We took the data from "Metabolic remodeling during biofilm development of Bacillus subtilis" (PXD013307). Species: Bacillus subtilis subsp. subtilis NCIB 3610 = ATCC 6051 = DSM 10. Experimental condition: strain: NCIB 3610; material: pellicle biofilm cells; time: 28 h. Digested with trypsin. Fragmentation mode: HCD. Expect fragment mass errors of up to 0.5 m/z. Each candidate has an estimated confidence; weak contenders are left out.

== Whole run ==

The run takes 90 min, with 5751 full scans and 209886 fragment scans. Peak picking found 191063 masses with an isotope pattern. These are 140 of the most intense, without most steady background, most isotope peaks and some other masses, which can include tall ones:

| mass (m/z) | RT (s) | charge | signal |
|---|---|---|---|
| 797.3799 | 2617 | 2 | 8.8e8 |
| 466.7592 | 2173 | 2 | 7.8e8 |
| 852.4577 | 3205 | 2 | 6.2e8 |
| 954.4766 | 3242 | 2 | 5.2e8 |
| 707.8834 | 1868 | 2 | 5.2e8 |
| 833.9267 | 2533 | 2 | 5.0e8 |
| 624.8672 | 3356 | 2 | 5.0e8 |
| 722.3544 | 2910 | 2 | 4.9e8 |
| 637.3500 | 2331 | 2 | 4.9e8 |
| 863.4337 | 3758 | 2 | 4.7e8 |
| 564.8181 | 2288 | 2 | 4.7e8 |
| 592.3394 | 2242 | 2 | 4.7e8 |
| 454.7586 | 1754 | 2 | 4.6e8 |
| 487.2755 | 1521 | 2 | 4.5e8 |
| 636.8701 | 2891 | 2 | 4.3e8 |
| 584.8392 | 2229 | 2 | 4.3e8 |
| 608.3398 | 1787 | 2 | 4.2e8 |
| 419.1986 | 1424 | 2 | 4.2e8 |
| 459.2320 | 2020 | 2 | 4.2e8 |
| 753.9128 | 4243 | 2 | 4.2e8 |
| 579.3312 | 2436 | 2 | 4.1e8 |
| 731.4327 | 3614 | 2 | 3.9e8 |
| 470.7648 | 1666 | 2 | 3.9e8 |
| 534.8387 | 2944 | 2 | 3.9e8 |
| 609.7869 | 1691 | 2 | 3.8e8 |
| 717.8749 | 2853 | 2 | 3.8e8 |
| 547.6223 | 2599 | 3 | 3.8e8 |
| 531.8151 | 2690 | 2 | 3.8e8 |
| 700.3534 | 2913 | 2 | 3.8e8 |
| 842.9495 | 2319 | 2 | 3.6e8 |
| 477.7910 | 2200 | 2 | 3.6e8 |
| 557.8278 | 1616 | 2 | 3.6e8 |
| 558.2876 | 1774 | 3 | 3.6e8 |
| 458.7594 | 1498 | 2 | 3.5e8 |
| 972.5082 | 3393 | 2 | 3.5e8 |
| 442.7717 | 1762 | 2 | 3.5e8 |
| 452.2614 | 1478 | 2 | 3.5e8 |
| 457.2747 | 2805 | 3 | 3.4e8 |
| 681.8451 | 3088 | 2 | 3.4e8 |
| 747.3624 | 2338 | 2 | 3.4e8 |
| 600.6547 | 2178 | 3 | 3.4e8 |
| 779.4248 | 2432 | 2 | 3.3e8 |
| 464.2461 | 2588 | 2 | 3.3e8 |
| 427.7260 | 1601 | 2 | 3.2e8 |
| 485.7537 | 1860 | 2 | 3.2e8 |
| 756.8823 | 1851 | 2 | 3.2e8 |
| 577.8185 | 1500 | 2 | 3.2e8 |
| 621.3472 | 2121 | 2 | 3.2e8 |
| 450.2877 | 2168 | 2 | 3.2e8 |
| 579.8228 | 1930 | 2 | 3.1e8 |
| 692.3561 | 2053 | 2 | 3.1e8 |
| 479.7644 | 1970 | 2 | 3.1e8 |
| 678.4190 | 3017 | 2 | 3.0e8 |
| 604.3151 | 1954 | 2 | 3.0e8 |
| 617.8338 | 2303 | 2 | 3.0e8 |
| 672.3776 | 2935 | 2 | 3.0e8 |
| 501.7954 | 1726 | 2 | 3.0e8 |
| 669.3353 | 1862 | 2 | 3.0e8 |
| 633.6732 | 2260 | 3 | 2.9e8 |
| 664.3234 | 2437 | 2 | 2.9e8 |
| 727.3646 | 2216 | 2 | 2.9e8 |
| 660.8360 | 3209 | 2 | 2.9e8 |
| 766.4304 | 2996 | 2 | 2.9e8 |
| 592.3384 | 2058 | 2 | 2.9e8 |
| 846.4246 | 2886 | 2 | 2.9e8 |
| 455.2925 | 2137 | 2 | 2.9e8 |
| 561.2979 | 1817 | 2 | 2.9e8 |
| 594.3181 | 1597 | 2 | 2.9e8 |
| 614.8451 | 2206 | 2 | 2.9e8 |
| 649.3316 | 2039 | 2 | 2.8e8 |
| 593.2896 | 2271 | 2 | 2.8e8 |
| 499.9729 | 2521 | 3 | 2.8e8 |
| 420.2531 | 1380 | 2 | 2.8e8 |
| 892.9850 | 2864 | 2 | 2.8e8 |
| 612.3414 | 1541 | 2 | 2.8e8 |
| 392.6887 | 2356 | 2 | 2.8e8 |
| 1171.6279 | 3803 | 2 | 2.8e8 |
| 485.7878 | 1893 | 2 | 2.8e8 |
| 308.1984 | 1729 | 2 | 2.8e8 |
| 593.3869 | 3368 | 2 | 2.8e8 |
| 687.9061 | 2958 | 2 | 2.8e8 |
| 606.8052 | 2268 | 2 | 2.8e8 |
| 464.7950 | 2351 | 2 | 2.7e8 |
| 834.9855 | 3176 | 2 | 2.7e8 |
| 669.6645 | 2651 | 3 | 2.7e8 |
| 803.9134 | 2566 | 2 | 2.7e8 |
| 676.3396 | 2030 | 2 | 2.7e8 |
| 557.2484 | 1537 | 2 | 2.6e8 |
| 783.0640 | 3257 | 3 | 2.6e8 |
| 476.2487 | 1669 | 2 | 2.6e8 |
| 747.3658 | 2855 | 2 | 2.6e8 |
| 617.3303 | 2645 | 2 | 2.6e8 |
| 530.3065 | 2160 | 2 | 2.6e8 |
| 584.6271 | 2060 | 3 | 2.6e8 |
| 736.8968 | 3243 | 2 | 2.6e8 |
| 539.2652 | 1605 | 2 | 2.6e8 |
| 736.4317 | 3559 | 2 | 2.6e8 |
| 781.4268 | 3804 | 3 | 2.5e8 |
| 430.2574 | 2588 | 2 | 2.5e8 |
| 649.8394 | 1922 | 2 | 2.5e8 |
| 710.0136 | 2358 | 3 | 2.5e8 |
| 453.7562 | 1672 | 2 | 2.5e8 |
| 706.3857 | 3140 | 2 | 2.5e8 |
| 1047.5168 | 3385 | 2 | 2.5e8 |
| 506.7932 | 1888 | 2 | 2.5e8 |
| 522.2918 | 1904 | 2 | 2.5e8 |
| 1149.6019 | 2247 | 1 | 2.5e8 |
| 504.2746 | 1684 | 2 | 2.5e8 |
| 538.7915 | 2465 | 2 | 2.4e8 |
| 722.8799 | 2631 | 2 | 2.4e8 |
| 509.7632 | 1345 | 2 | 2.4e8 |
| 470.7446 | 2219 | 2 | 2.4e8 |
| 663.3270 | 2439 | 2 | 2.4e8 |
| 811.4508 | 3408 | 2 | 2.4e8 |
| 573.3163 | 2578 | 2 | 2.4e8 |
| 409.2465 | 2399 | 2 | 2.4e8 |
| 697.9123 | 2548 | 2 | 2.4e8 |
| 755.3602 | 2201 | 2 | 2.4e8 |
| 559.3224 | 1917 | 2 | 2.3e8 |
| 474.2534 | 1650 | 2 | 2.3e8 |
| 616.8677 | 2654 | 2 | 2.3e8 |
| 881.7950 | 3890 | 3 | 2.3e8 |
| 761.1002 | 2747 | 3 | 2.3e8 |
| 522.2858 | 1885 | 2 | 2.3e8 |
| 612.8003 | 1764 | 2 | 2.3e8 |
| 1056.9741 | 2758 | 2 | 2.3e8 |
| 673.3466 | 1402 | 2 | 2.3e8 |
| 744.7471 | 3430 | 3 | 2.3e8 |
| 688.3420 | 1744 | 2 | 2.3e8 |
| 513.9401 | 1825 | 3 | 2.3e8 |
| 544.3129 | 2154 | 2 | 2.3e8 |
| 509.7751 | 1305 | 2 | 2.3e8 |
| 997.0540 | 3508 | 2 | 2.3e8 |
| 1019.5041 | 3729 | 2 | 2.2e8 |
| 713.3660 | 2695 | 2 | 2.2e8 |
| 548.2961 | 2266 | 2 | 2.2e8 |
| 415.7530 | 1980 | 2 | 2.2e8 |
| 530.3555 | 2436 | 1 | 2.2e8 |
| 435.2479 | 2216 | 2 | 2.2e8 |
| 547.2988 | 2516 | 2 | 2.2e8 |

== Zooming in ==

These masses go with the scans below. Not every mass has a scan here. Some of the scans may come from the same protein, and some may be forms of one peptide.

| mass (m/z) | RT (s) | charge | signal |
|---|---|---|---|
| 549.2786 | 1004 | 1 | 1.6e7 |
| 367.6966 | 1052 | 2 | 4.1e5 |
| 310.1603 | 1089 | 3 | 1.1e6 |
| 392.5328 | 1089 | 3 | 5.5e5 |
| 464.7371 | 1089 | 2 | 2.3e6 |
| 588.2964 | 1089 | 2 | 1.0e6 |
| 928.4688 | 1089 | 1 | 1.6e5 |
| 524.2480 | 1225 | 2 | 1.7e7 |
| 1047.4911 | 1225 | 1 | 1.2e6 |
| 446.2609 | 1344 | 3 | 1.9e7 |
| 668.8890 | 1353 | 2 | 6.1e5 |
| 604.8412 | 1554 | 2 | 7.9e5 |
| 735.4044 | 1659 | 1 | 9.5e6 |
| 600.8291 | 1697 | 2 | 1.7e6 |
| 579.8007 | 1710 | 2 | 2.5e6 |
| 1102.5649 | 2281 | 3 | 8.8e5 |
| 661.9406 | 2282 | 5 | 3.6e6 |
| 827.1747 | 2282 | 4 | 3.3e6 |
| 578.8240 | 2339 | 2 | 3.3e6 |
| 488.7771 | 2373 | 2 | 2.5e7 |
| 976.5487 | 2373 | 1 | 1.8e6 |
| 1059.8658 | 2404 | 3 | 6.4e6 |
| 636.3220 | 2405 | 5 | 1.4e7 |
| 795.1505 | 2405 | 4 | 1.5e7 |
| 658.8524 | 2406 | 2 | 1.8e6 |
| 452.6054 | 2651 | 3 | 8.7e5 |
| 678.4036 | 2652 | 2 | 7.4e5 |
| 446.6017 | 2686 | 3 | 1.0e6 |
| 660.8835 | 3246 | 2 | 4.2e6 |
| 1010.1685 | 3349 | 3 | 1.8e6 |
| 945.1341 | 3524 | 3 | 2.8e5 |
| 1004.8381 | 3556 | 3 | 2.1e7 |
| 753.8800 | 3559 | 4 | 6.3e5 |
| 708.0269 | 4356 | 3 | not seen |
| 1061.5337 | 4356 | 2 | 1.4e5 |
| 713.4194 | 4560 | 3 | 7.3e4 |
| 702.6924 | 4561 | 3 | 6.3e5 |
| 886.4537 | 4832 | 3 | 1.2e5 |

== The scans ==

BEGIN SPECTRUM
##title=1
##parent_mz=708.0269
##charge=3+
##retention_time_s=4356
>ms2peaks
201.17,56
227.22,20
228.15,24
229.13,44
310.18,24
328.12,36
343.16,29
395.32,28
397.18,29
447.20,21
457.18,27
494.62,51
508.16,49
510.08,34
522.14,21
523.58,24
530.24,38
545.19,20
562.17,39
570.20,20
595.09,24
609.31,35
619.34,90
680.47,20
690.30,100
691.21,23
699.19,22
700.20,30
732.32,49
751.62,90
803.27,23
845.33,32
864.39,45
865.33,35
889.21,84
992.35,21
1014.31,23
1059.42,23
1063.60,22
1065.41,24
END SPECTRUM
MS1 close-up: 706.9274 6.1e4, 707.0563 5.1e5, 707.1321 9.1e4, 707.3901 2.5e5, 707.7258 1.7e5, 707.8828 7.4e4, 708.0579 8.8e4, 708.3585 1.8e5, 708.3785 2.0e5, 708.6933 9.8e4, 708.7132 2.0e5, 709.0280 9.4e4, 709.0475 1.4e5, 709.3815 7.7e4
Matched peaks: 395.32 y3; 508.16 y4; 751.62 y7; 864.39 y8; 992.35 y9; 1063.60 y10; 732.32 y14++; 447.20 b3; 562.17 b4; 889.21 b7; 1059.42 b9; 530.24 b9++
Top candidate: WM[+15.9949]LDPDDVAAQITAAIFTK, probability 99%

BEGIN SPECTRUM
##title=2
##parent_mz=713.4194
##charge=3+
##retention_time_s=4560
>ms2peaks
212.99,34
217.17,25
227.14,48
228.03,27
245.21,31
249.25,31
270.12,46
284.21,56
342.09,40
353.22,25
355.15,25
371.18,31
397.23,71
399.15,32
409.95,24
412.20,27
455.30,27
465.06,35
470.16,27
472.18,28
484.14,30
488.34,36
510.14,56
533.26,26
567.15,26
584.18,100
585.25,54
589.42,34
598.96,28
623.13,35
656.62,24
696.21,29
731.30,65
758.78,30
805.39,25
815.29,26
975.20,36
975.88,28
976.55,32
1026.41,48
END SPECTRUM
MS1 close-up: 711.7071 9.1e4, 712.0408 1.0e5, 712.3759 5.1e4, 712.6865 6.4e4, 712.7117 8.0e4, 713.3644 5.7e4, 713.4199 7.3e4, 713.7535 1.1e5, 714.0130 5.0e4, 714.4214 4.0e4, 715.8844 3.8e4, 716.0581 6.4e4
Matched peaks: 584.18 y5; 731.30 y6; 975.20 y8; 488.34 y8++; 758.78 y13++; 815.29 y14++; 227.14 b2; 284.21 b3; 397.23 b4; 510.14 b5; 623.13 b6; 470.16 y4-NH3; 567.15 y5-NH3
Top candidate: LIGLLLPDITNPFFPQLAR, probability 90%

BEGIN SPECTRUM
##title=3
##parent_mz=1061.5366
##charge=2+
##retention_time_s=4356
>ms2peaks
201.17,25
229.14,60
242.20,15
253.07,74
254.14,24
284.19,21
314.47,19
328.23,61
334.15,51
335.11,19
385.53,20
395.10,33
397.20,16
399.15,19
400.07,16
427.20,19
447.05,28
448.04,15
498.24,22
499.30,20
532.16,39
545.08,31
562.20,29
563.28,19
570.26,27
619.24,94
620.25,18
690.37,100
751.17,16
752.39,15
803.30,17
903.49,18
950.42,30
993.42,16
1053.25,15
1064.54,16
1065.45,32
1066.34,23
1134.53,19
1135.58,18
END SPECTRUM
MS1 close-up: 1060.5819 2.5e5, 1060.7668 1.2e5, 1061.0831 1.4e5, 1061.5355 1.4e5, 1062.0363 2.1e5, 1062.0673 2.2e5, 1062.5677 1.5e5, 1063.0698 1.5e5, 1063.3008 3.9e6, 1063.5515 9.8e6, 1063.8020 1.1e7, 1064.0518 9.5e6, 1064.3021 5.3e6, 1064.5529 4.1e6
The same neutral mass as scan 1, at another charge and at about the same time. Shared peaks include that scan's b3, b4, y3 and y7.
Matched peaks: 395.10 y3; 751.17 y7; 532.16 y10++; 1134.53 y11; 334.15 b2; 447.05 b3; 562.20 b4; 1053.25 precursor-NH3++
Top candidate: WM[+15.9949]LDPDDVAAQITAAIFTK, probability 90%

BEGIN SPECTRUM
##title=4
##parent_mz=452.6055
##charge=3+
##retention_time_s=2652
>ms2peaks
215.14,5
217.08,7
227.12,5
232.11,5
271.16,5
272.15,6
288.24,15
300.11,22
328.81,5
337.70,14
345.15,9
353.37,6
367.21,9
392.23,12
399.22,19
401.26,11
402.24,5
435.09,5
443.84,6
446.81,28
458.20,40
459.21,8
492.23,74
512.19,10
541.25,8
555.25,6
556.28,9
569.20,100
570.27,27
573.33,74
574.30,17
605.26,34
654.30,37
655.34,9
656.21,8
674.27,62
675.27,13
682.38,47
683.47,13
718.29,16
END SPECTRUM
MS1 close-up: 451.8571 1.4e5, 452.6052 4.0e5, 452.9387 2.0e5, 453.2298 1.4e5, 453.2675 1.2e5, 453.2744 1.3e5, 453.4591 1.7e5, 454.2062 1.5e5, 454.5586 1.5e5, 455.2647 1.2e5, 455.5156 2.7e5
Matched peaks: 288.24 y2; 401.26 y3; 458.20 y4; 573.33 y5; 674.27 y6; 337.70 y6++; 399.22 b3; 512.19 b4; 569.20 b5; 682.38 b6; 392.23 b7++; 271.16 y2-NH3; 555.25 y5-H2O; 556.28 y5-NH3; 328.81 y6-H2O++; 446.81 precursor-H2O+++; 459.21 y4 isotope; 570.27 b5 isotope; 574.30 y5 isotope; 675.27 y6 isotope; 683.47 b6 isotope
Top candidate: RLELGITDGLIR, probability 99%

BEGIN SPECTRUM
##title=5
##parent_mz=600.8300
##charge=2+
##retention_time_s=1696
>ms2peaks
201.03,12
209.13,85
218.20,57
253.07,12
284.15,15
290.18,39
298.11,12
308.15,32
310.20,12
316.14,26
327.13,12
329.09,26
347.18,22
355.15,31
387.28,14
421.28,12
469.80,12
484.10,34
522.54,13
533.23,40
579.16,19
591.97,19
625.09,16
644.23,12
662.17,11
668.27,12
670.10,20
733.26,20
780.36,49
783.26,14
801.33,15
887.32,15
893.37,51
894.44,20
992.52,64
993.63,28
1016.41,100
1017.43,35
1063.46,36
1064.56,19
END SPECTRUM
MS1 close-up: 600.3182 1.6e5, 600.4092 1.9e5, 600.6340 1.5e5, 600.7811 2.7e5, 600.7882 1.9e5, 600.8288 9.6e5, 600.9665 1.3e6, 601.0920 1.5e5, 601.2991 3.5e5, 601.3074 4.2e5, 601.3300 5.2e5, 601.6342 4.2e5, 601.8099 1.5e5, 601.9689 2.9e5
Matched peaks: 780.36 y7; 893.37 y8; 992.52 y9; 1063.46 y10; 209.13 b2; 308.15 b3; 421.28 b4; 290.18 b3-H2O; 591.97 precursor-H2O++; 894.44 y8 isotope; 993.63 y9 isotope; 1064.56 y10 isotope
Top candidate: HAVLGYSNALR, probability 90%

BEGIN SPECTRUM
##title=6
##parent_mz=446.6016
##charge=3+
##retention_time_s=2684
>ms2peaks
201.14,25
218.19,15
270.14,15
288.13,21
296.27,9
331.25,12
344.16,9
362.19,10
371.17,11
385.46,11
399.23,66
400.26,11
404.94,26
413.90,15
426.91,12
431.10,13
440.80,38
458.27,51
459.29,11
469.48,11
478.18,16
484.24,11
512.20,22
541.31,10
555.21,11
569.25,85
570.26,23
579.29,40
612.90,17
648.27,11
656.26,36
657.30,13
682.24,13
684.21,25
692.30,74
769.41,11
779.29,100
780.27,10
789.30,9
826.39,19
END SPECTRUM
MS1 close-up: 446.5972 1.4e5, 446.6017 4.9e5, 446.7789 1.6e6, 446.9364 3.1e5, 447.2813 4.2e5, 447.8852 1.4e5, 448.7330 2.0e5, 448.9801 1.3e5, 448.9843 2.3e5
Matched peaks: 288.13 y2; 201.14 y3++; 458.27 y4; 555.21 y5; 656.26 y6; 769.41 y7; 385.46 y7++; 826.39 y8; 413.90 y8++; 270.14 b2; 399.23 b3; 512.20 b4; 569.25 b5; 469.48 b9++; 371.17 a3; 484.24 a4; 541.31 a5; 400.26 b3 isotope; 459.29 y4 isotope; 570.26 b5 isotope; 657.30 y6 isotope
Top candidate: RLELGITD[-18.0106]GLIR, probability 50%; alternatively RLELGIT[-18.0106]DGLIR, probability 40%
Same sequence; the site is what is uncertain.

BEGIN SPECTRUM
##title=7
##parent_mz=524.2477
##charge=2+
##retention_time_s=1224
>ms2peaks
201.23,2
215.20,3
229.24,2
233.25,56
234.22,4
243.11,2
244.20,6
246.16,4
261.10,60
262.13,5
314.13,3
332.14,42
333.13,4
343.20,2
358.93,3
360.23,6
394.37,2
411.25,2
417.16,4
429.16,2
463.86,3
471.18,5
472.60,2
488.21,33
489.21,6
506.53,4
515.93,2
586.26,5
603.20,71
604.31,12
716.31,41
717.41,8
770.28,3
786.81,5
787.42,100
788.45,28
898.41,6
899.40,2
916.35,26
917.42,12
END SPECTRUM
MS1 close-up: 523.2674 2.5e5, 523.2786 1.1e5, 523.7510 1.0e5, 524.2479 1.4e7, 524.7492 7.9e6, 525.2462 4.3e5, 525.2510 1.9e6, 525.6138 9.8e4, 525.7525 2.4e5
Matched peaks: 246.16 y2; 360.23 y3; 488.21 y4; 603.20 y5; 716.31 y6; 358.93 y6++; 787.42 y7; 916.35 y8; 261.10 b2; 332.14 b3; 343.20 y3-NH3; 471.18 y4-NH3; 586.26 y5-NH3; 770.28 y7-NH3; 898.41 y8-H2O; 243.11 b2-H2O; 314.13 b3-H2O; 233.25 a2; 417.16 a4; 489.21 y4 isotope; 604.31 y5 isotope; 717.41 y6 isotope; 788.45 y7 isotope; 917.42 y8 isotope
Top candidate: MEAIDQNAR, probability 99%

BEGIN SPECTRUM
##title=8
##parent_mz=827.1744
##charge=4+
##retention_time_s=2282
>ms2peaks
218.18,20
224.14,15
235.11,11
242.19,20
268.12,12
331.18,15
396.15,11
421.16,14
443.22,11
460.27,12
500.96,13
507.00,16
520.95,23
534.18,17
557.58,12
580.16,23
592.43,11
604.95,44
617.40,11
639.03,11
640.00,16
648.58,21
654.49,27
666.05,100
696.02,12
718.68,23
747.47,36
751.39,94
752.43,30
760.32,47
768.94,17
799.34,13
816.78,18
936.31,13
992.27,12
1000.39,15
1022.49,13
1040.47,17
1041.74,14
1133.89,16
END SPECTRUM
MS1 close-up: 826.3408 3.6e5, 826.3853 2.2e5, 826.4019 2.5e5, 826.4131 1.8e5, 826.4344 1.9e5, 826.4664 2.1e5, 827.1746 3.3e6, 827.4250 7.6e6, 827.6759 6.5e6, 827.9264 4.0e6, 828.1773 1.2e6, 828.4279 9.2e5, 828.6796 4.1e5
Matched peaks: 218.18 y2; 331.18 y3; 460.27 y4; 751.39 y7; 617.40 y12++; 666.05 y13++; 747.47 y14++; 936.31 y17++; 1000.39 y18++; 1133.89 y21++; 242.19 b2; 520.95 b9++; 718.68 b13++; 443.22 y4-NH3; 224.14 b2-H2O; 604.95 b11++ or b16+++; 654.49 b12++ or y6; 768.94 b14++ or b21+++; 1022.49 b9-H2O or y28+++; 1040.47 b9 or y19-H2O++; 752.43 y7 isotope
Top candidate: KIASFLENHPAVQTLYYPGSSNHPGHELAK, probability 90%

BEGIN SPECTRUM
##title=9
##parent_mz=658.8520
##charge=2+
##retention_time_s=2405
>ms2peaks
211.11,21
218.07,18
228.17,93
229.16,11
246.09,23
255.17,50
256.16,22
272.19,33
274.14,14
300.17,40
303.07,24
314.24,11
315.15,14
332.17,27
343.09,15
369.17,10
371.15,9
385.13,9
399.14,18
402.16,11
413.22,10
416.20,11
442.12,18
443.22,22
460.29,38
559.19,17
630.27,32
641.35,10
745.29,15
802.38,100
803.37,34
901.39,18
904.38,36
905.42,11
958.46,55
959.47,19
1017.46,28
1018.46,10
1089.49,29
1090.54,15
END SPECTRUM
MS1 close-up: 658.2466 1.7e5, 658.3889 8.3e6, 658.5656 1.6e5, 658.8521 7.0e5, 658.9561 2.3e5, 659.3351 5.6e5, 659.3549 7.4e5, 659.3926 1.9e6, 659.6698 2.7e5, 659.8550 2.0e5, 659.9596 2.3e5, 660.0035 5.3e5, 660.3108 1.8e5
Matched peaks: 803.37 y9; 402.16 y9++; 904.38 y10; 1017.46 y11; 300.17 b2; 413.22 b3; 343.09 y3-H2O; 272.19 a2; 385.13 a3; 905.42 y10 isotope; 1018.46 y11 isotope
Top candidate: IWITGASGGLGER, probability 90%

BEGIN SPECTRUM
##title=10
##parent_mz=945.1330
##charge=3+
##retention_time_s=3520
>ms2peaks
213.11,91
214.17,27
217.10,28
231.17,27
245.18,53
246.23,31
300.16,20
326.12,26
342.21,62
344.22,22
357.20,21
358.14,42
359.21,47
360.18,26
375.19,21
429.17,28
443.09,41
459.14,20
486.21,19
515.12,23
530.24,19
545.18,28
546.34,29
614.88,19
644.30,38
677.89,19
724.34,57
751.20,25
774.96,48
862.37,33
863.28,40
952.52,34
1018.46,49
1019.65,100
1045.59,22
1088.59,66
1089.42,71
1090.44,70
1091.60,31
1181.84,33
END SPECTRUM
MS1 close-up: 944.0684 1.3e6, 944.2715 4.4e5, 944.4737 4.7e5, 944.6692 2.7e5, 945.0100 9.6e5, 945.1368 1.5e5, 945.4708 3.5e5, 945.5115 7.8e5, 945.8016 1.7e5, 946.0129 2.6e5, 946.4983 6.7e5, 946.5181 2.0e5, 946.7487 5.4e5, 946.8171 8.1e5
Matched peaks: 359.21 y3; 515.12 y9++; 751.20 y13++; 344.22 b3; 546.34 b9++; 326.12 b3-H2O
Top candidate: ITEEWSGQC[+57.0215]EIFPLDVGRLEDIAR, probability 45%; alternatively ITEEWSGQC[+57.0215]ELFPLDVGRLEDIAR, probability 45%
I/L variants: identical fragment masses.

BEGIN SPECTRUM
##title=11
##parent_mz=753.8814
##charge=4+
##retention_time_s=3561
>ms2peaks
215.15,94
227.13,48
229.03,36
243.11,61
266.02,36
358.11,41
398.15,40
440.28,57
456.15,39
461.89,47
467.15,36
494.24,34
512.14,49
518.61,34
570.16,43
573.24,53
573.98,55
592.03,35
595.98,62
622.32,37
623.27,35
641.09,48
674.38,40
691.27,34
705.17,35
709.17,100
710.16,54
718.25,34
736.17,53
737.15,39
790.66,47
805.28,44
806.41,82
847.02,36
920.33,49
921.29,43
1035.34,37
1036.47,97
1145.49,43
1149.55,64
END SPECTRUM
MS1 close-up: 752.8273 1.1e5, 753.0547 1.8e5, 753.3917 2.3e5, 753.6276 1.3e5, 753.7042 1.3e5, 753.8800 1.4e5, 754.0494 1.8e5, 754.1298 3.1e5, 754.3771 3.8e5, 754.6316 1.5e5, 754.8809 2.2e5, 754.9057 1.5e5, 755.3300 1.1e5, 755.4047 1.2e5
Matched peaks: 718.25 y5; 805.28 y6; 920.33 y7; 1145.49 y9; 736.17 y13++; 243.11 b2; 215.15 a2 or b4++
Top candidate: ELGEELHFVQNSTGGVLGPQDSWLLMR, probability 90%

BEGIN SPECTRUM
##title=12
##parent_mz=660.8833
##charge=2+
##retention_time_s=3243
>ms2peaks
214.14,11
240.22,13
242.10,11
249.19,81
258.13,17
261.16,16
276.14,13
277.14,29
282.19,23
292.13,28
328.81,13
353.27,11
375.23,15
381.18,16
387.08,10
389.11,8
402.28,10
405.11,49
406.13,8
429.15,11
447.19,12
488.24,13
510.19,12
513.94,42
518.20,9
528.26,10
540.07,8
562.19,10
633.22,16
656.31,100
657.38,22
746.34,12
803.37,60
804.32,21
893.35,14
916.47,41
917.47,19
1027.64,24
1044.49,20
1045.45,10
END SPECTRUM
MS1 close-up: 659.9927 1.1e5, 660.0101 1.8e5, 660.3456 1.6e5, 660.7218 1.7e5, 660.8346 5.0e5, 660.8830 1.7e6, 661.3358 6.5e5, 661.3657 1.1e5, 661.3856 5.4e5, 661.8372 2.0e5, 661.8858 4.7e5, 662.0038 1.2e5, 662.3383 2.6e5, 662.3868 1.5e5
Matched peaks: 276.14 y2; 375.23 y3; 488.24 y4; 656.31 y6; 328.81 y6++; 803.37 y7; 402.28 y7++; 916.47 y8; 1044.49 y9; 277.14 b2; 405.11 b3; 518.20 b4; 258.13 y2-H2O; 513.94 y9-H2O++; 387.08 b3-H2O; 249.19 a2; 406.13 b3 isotope; 657.38 y6 isotope; 804.32 y7 isotope; 917.47 y8 isotope
Top candidate: LYQLFPALVEK, probability 99%

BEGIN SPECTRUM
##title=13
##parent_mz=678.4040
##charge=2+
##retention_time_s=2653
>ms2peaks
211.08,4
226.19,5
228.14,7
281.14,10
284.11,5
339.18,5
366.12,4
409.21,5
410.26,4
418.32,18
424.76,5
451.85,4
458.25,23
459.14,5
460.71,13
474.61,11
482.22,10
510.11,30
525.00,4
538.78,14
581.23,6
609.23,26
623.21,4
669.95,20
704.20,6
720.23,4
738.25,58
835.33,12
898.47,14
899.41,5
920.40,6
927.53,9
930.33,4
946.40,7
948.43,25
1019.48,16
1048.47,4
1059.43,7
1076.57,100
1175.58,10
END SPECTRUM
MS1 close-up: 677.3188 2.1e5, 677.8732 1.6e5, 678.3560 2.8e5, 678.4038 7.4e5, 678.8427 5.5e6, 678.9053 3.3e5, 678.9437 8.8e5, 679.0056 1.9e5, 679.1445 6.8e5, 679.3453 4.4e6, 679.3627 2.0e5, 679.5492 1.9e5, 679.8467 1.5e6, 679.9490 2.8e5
Matched peaks: 458.25 y4; 898.47 b8; 927.53 a9; 459.14 y4 isotope; 899.41 b8 isotope
Top candidate: RLELGITDGLIR, probability 60%

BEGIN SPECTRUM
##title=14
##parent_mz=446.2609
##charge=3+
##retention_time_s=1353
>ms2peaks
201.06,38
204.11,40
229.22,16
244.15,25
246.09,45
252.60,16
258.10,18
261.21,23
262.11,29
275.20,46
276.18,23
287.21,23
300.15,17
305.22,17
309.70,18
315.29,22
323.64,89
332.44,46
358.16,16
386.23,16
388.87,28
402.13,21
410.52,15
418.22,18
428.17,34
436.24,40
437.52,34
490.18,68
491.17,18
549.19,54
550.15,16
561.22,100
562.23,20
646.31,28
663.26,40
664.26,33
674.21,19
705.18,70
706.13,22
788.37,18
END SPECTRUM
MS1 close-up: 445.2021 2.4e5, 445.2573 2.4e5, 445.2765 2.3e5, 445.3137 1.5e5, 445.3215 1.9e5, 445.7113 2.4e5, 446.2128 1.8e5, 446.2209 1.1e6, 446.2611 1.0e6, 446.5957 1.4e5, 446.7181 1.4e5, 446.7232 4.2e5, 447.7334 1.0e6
Matched peaks: 204.11 y2; 275.20 y3; 490.18 y5; 561.22 y6; 674.21 y7; 788.37 y8; 436.24 b4; 549.19 b5; 663.26 b6; 332.44 b6++; 388.87 b7++; 258.10 y3-NH3; 418.22 b4-H2O; 491.17 y5 isotope; 550.15 b5 isotope; 562.23 y6 isotope
Top candidate: KGHIINIASQAGK, probability 99%

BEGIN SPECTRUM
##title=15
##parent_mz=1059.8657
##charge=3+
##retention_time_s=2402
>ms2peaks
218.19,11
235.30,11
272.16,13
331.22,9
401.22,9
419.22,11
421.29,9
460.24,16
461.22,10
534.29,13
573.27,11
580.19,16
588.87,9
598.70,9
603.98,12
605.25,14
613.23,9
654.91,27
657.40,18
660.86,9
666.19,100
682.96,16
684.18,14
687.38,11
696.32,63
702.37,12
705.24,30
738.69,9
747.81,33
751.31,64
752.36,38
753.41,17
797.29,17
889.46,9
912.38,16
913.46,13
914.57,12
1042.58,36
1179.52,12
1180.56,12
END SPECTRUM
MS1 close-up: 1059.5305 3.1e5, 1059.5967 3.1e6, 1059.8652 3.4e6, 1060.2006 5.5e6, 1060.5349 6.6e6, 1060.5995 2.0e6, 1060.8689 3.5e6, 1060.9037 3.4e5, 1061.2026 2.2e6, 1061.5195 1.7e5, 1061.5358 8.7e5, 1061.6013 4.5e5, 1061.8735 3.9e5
Against scan 8, this peptide measures about 128.09 Da lighter. The peaks in common include that scan's y2, y3, y4, y7 and y14++.
Matched peaks: 218.19 y2; 331.22 y3; 460.24 y4; 751.31 y7; 588.87 y11++; 747.81 y14++; 272.16 b3; 419.22 b4; 912.38 b8; 1179.52 b11; 705.24 b13++; 580.19 y5-NH3; 401.22 b4-H2O; 752.36 y7 isotope
Top candidate: IASFLENHPAVQTLYYPGSSNHPGHELAK, probability 90%

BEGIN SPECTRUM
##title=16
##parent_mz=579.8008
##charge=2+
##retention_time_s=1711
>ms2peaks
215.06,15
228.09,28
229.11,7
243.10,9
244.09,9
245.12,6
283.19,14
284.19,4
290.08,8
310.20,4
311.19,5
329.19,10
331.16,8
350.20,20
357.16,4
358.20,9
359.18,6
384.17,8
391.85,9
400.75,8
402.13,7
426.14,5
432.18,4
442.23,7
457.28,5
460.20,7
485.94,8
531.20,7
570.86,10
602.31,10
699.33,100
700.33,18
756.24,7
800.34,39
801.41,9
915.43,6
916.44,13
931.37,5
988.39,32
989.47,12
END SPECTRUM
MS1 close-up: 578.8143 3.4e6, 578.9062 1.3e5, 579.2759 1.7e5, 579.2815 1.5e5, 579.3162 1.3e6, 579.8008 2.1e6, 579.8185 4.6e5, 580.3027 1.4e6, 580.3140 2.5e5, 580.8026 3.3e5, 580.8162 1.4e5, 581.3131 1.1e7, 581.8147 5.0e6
Matched peaks: 402.13 y3; 531.20 y4; 602.31 y5; 699.33 y6; 350.20 y6++; 800.34 y7; 400.75 y7++; 931.37 y8; 988.39 y9; 228.09 b3; 359.18 b4; 460.20 b5; 384.17 y3-H2O; 391.85 y7-H2O++; 457.28 y8-H2O++; 442.23 b5-H2O; 331.16 a4; 432.18 a5; 570.86 precursor-H2O++; 700.33 y6 isotope; 801.41 y7 isotope; 989.47 y9 isotope
Top candidate: GIGMTPAEQVR, probability 99%

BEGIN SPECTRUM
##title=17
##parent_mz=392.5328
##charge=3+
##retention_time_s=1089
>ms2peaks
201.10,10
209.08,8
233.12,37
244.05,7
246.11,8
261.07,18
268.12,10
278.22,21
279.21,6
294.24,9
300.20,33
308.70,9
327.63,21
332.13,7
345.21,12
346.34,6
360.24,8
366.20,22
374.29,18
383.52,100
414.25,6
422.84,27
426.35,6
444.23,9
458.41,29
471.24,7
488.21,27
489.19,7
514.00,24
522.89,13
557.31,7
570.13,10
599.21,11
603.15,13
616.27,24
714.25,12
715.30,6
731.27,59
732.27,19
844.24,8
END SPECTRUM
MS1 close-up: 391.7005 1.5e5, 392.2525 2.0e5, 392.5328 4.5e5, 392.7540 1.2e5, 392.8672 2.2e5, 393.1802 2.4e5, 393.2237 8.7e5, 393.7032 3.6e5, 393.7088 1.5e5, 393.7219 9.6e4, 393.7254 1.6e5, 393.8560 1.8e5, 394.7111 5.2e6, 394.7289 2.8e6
Against scan 7, this peptide measures about 128.10 Da heavier. Recurring here: scan 7's b2 and b3. Shifted by that mass, divided by the ion's charge: scan 7's y2 to 374.29 (y3 here), y3 to 488.21 (y4 here), y4 to 616.27 (y5 here), y5 to 731.27 (y6 here), y6++ to 422.84 (y7++ here).
Matched peaks: 374.29 y3; 488.21 y4; 616.27 y5; 308.70 y5++; 731.27 y6; 366.20 y6++; 422.84 y7++; 458.41 y8++; 522.89 y9++; 261.07 b2; 332.13 b3; 471.24 y4-NH3; 599.21 y5-NH3; 714.25 y6-NH3; 233.12 a2; 489.19 y4 isotope; 715.30 y6-NH3 isotope; 732.27 y6 isotope
Top candidate: MEAIDQNARK, probability 99%

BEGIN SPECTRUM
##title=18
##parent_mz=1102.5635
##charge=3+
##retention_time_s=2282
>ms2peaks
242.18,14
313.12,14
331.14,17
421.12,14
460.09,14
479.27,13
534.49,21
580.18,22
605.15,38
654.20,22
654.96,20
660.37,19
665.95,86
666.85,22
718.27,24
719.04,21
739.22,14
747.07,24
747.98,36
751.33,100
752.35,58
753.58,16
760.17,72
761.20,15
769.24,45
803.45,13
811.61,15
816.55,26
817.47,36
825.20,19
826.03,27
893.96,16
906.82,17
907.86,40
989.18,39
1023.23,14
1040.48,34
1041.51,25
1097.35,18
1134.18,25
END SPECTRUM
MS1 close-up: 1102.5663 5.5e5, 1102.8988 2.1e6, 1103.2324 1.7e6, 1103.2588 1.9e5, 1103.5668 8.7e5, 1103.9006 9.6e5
The same neutral mass as scan 8, in a different charge state and at about the same time. Shared peaks include scan 8's b2, y3, y4, y7 and y13++.
Matched peaks: 331.14 y3; 460.09 y4; 654.20 y6; 751.33 y7; 665.95 y13++; 242.18 b2; 313.12 b3; 660.37 b6; 1040.48 b9; 825.20 b15++; 906.82 b16++; 580.18 y5-NH3; 816.55 b15-H2O++; 605.15 b16+++ or b11++; 752.35 y7 isotope; 1041.51 b9 isotope
Top candidate: KIASFLENHPAVQTLYYPGSSNHPGHELAK, probability 90%

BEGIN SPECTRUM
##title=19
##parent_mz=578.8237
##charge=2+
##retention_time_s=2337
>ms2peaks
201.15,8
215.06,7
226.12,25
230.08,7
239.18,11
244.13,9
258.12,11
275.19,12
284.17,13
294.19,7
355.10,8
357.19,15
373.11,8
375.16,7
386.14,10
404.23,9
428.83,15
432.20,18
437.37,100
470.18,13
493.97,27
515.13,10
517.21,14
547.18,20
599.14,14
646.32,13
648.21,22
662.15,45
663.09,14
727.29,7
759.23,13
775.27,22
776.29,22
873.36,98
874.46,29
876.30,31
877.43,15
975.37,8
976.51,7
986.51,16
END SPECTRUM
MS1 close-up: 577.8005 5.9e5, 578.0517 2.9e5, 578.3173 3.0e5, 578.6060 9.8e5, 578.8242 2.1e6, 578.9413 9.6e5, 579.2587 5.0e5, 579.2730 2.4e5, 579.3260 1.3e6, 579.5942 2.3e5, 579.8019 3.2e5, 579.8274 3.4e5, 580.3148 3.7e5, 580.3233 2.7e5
Matched peaks: 275.19 y2; 404.23 y3; 517.21 y4; 648.21 y5; 776.29 y6; 873.36 y7; 437.37 y7++; 986.51 y8; 493.97 y8++; 284.17 b3; 258.12 y2-NH3; 386.14 y3-H2O; 874.46 y7 isotope
Top candidate: AVLPQMLEQK, probability 99%

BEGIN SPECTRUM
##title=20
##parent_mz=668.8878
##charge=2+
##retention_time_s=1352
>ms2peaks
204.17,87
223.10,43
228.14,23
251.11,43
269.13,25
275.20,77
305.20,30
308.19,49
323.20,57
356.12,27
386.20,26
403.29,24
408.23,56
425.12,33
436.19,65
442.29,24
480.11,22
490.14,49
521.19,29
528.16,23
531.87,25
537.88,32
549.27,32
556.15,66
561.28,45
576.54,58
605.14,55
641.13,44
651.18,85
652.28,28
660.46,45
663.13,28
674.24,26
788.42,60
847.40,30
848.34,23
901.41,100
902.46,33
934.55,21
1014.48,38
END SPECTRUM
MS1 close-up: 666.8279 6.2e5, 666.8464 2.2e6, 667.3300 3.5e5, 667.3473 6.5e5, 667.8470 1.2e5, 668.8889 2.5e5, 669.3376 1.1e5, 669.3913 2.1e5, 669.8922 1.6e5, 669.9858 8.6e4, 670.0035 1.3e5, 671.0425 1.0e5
Same neutral mass as scan 14, at another charge and at about the same time. Recurring here: that scan's b5, b6, y2, y3, y5, y6, y7 and y8.
Matched peaks: 204.17 y2; 275.20 y3; 403.29 y4; 490.14 y5; 561.28 y6; 674.24 y7; 788.42 y8; 901.41 y9; 1014.48 y10; 576.54 y11++; 605.14 y12++; 323.20 b3; 436.19 b4; 549.27 b5; 663.13 b6; 847.40 b8; 934.55 b9; 531.87 b10++; 442.29 y9-H2O++; 521.19 a5; 902.46 y9 isotope
Top candidate: KGHIINIASQAGK, probability 99%

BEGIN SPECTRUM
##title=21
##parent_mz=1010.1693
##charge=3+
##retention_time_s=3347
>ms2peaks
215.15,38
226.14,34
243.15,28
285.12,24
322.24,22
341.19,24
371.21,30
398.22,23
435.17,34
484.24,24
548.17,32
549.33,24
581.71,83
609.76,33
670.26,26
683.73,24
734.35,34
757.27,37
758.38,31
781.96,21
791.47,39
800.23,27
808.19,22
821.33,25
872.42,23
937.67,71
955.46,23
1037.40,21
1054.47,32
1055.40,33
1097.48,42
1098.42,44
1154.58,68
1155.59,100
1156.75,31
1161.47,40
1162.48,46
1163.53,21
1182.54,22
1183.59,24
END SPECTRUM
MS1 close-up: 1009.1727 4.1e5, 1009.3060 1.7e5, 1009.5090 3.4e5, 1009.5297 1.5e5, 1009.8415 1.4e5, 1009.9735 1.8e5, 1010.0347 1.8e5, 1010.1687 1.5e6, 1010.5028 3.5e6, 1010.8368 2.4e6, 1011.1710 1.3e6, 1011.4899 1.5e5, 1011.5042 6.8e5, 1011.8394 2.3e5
Compared with scan 11, the neutral mass is about 15.99 Da heavier. The peaks in common include that scan's b2. Shifted by that mass: scan 11's y5 to 734.35, y6 to 821.33, y9 to 1161.47.
Matched peaks: 322.24 y2; 435.17 y3; 548.17 y4; 734.35 y5; 821.33 y6; 1161.47 y9; 609.76 y10++; 243.15 b2; 808.19 b7; 955.46 b8; 1054.47 b9; 1182.54 b10; 800.23 b15++; 215.15 a2; 1037.40 y19++ or b9-NH3
Top candidate: ELGEELHFVQNSTGGVLGPQDSWLLM[+15.9949]R, probability 99%

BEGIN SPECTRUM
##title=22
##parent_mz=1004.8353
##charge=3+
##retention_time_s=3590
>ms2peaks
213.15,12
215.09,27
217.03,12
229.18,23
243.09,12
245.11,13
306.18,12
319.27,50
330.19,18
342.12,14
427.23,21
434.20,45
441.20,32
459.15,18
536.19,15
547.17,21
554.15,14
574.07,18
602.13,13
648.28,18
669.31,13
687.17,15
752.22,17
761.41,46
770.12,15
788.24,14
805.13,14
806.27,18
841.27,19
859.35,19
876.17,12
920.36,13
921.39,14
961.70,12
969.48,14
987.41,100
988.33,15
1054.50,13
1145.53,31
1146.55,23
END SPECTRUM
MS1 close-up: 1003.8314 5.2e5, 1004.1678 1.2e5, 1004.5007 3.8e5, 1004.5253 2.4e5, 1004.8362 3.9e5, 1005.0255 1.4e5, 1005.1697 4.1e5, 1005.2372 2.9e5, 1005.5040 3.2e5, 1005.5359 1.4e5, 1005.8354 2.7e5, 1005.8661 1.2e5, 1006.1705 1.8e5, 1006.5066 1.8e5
The same neutral mass as scan 11, in a different charge state and at about the same time. Recurring here: scan 11's b2, y7 and y9.
Matched peaks: 306.18 y2; 920.36 y7; 1145.53 y9; 602.13 y10++; 859.35 y16++; 243.09 b2; 1054.50 b9; 215.09 a2 or b4++; 1146.55 y9 isotope
Top candidate: ELGEELHFVQNSTGGVLGPQDSWLLMR, probability 90%

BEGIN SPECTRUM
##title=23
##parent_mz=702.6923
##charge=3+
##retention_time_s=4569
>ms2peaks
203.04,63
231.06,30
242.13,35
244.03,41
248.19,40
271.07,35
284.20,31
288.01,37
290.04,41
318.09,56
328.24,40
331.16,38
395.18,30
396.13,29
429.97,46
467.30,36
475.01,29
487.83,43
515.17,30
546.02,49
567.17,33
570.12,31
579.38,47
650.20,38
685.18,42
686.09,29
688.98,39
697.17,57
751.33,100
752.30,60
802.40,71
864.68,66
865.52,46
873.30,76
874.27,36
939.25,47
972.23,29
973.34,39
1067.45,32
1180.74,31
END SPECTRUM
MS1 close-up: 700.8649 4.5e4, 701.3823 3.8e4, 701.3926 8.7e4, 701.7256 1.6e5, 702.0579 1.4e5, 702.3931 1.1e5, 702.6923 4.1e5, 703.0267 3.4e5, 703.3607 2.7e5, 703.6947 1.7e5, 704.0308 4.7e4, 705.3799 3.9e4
Relative to scan 3, the neutral mass is about 16.00 Da lighter. The peaks in common include scan 3's y3 and y7. Shifted by that mass: scan 3's b2 to 318.09, b4 to 546.02.
Matched peaks: 248.19 y2; 395.18 y3; 579.38 y5; 650.20 y6; 751.33 y7; 864.68 y8; 318.09 b2; 546.02 b4; 873.30 b7; 972.23 b8; 290.04 a2; 752.30 y7 isotope; 865.52 y8 isotope; 874.27 b7 isotope
Top candidate: WMLDPDDVAAQITAAIFTK, probability 99%

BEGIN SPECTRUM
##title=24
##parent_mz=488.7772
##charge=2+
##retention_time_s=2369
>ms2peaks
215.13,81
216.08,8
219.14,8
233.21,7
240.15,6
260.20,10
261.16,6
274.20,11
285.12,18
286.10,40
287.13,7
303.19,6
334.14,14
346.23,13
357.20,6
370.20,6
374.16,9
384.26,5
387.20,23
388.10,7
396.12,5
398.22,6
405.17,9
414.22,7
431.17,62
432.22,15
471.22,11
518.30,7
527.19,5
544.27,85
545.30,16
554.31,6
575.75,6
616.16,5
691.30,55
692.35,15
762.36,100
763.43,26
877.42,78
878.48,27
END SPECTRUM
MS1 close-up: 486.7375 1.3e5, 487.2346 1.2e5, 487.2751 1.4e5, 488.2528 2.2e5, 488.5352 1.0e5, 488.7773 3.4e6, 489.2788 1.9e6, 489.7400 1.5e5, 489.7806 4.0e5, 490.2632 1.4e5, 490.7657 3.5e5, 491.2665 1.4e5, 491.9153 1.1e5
Matched peaks: 260.20 y2; 374.16 y3; 431.17 y4; 544.27 y5; 691.30 y6; 346.23 y6++; 762.36 y7; 877.42 y8; 215.13 b2; 286.10 b3; 357.20 y3-NH3; 414.22 y4-NH3; 527.19 y5-NH3; 405.17 a4; 518.30 a5; 432.22 y4 isotope; 545.30 y5 isotope; 692.35 y6 isotope; 763.43 y7 isotope; 878.48 y8 isotope
Top candidate: VDAFLGNLK, probability 99%

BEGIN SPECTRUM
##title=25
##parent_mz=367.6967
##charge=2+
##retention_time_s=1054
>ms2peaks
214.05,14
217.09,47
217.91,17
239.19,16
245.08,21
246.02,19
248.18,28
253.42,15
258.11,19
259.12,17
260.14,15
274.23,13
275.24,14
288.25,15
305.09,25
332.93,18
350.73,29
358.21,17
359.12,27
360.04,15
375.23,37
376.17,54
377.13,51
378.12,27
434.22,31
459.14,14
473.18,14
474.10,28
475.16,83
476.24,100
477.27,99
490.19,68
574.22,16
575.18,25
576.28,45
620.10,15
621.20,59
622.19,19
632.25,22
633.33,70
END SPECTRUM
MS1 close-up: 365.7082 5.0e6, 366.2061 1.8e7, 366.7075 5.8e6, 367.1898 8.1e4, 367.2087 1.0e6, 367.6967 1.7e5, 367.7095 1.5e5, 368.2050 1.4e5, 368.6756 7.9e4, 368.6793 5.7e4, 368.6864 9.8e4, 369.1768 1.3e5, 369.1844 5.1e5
Matched peaks: 248.18 y2; 305.09 y3; 376.17 y4; 490.19 y5; 621.20 y6; 245.08 b2; 358.21 y4-H2O; 473.18 y5-NH3; 217.09 a2; 622.19 y6 isotope
Top candidate: LMNAGTK, probability 98%

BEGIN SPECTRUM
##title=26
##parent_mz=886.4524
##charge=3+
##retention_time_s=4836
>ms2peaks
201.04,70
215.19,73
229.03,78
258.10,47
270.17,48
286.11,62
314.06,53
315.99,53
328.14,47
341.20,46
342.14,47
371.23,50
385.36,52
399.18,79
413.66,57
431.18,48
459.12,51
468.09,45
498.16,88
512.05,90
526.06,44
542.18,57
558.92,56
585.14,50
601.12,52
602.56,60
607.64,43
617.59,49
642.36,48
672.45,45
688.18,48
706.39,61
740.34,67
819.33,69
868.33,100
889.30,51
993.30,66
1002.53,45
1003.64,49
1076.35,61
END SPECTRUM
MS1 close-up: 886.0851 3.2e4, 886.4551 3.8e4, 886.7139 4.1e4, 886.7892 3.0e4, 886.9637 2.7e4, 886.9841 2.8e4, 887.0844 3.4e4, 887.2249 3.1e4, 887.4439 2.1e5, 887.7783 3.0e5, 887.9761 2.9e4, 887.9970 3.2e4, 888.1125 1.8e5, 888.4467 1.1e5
Matched peaks: none made
Top candidate: unidentified

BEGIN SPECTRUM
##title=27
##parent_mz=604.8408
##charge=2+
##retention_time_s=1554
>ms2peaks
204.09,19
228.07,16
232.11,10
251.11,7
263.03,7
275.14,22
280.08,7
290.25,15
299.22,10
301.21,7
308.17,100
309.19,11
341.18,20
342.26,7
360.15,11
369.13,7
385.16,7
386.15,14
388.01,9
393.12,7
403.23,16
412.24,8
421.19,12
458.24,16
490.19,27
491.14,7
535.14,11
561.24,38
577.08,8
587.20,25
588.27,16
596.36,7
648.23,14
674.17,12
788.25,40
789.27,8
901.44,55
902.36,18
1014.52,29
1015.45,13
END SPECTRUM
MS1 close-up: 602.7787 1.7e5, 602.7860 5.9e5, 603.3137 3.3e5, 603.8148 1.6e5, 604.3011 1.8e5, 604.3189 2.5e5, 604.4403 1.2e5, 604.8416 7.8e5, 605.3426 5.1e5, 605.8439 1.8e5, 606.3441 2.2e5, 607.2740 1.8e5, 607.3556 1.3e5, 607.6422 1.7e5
Compared with scan 14, this peptide measures about 128.09 Da lighter. The peaks in common include that scan's y2, y3, y5, y6 and y8. Shifted by that mass: scan 14's b4 to 308.17 (b3 here), b5 to 421.19 (b4 here), b6 to 535.14 (b5 here).
Matched peaks: 204.09 y2; 275.14 y3; 490.19 y5; 561.24 y6; 788.25 y8; 901.44 y9; 1014.52 y10; 308.17 b3; 421.19 b4; 535.14 b5; 648.23 b6; 360.15 b7++; 385.16 y4-H2O; 386.15 y4-NH3; 290.25 b3-H2O; 280.08 a3; 393.12 a4; 403.23 b4-H2O or y4; 491.14 y5 isotope; 789.27 y8 isotope; 902.36 y9 isotope; 1015.45 y10 isotope
Top candidate: GHIINIASQAGK, probability 99%

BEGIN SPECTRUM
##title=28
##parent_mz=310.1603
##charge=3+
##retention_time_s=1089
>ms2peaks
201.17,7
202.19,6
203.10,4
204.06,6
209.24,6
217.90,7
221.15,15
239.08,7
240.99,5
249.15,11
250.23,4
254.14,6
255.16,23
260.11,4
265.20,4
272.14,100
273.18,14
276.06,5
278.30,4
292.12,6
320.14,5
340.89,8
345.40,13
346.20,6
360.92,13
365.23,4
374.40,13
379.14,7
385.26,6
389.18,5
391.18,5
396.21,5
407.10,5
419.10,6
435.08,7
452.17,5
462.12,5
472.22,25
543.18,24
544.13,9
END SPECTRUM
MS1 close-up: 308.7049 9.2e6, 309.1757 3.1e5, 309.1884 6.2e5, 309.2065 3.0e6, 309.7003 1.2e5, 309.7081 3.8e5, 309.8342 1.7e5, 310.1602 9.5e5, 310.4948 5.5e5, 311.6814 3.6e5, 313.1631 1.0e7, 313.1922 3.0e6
Matched peaks: 272.14 y2; 385.26 y3; 472.22 y4; 543.18 y5; 340.89 y6++; 391.18 y7++; 249.15 b2; 254.14 y2-H2O; 221.15 a2; 255.16 y2-NH3 or y7-H2O+++
Top candidate: M[+15.9949]THASIPR, probability 99%

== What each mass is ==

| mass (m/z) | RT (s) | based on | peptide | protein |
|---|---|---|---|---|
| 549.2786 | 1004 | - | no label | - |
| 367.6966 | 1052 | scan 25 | LMNAGTK | yqjQ |
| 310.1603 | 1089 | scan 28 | M[+15.9949]THASIPR | mccB |
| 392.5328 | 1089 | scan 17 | MEAIDQNARK | mccB |
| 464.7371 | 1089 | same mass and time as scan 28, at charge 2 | M[+15.9949]THASIPR | mccB |
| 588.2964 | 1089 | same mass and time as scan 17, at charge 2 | MEAIDQNARK | mccB |
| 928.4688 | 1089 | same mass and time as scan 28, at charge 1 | M[+15.9949]THASIPR | mccB |
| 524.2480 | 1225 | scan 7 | MEAIDQNAR | mccB |
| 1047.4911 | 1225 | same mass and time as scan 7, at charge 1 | MEAIDQNAR | mccB |
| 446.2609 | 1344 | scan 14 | KGHIINIASQAGK | yqjQ |
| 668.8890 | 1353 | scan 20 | KGHIINIASQAGK | yqjQ |
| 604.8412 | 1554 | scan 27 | GHIINIASQAGK | yqjQ |
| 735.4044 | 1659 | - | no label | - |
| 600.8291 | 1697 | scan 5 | HAVLGYSNALR | yqjQ |
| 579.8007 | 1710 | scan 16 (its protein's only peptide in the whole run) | GIGMTPAEQVR | opuBB (rests on one peptide) |
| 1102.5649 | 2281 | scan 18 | KIASFLENHPAVQTLYYPGSSNHPGHELAK | mccB |
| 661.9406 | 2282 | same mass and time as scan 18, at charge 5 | KIASFLENHPAVQTLYYPGSSNHPGHELAK | mccB |
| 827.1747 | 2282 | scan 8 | KIASFLENHPAVQTLYYPGSSNHPGHELAK | mccB |
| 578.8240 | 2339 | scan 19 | AVLPQMLEQK | yqjQ |
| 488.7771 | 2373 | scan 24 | VDAFLGNLK | mccB |
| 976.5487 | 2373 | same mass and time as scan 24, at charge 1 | VDAFLGNLK | mccB |
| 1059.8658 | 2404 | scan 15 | IASFLENHPAVQTLYYPGSSNHPGHELAK | mccB |
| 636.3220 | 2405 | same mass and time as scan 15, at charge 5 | IASFLENHPAVQTLYYPGSSNHPGHELAK | mccB |
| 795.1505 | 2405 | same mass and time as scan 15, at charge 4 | IASFLENHPAVQTLYYPGSSNHPGHELAK | mccB |
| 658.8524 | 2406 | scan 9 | IWITGASGGLGER | yqjQ |
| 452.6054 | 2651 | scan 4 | RLELGITDGLIR | mccB |
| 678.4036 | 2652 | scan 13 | RLELGITDGLIR (uncertain) | mccB, if the peptide is right |
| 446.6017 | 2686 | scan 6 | RLELGITD[-18.0106]GLIR (site uncertain) | mccB |
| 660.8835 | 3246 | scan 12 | LYQLFPALVEK | yqjQ |
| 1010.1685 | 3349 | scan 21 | ELGEELHFVQNSTGGVLGPQDSWLLM[+15.9949]R | mccB |
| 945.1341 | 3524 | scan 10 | ITEEWSGQC[+57.0215]EIFPLDVGRLEDIAR (I or L uncertain) | yqjQ |
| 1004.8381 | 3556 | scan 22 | ELGEELHFVQNSTGGVLGPQDSWLLMR | mccB |
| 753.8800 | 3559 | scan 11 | ELGEELHFVQNSTGGVLGPQDSWLLMR | mccB |
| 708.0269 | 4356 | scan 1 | WM[+15.9949]LDPDDVAAQITAAIFTK | yqjQ |
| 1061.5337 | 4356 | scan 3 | WM[+15.9949]LDPDDVAAQITAAIFTK | yqjQ |
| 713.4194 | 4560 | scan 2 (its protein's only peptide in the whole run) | LIGLLLPDITNPFFPQLAR | rbsR (rests on one peptide) |
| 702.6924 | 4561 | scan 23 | WMLDPDDVAAQITAAIFTK | yqjQ |
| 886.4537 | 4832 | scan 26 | no label | - |

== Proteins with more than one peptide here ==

- Scans 1, 3, 5, 9, 10, 12, 14, 19, 20, 23, 25 and 27: 9 peptides of Uncharacterized oxidoreductase YqjQ (yqjQ, P54554). These scans cover residues 9-21, 50-73, 121-143, 157-167, 206-224 and 233-250 of its 259 residues.
- Scans 4, 6, 7, 8, 11, 15, 17, 18, 21, 22, 24 and 28: 8 peptides of Cystathionine gamma-lyase (mccB, O05394). These scans cover residues 214-240, 249-287, 307-315, 336-343 and 346-357 of its 379 residues. Scan 13 may belong here too.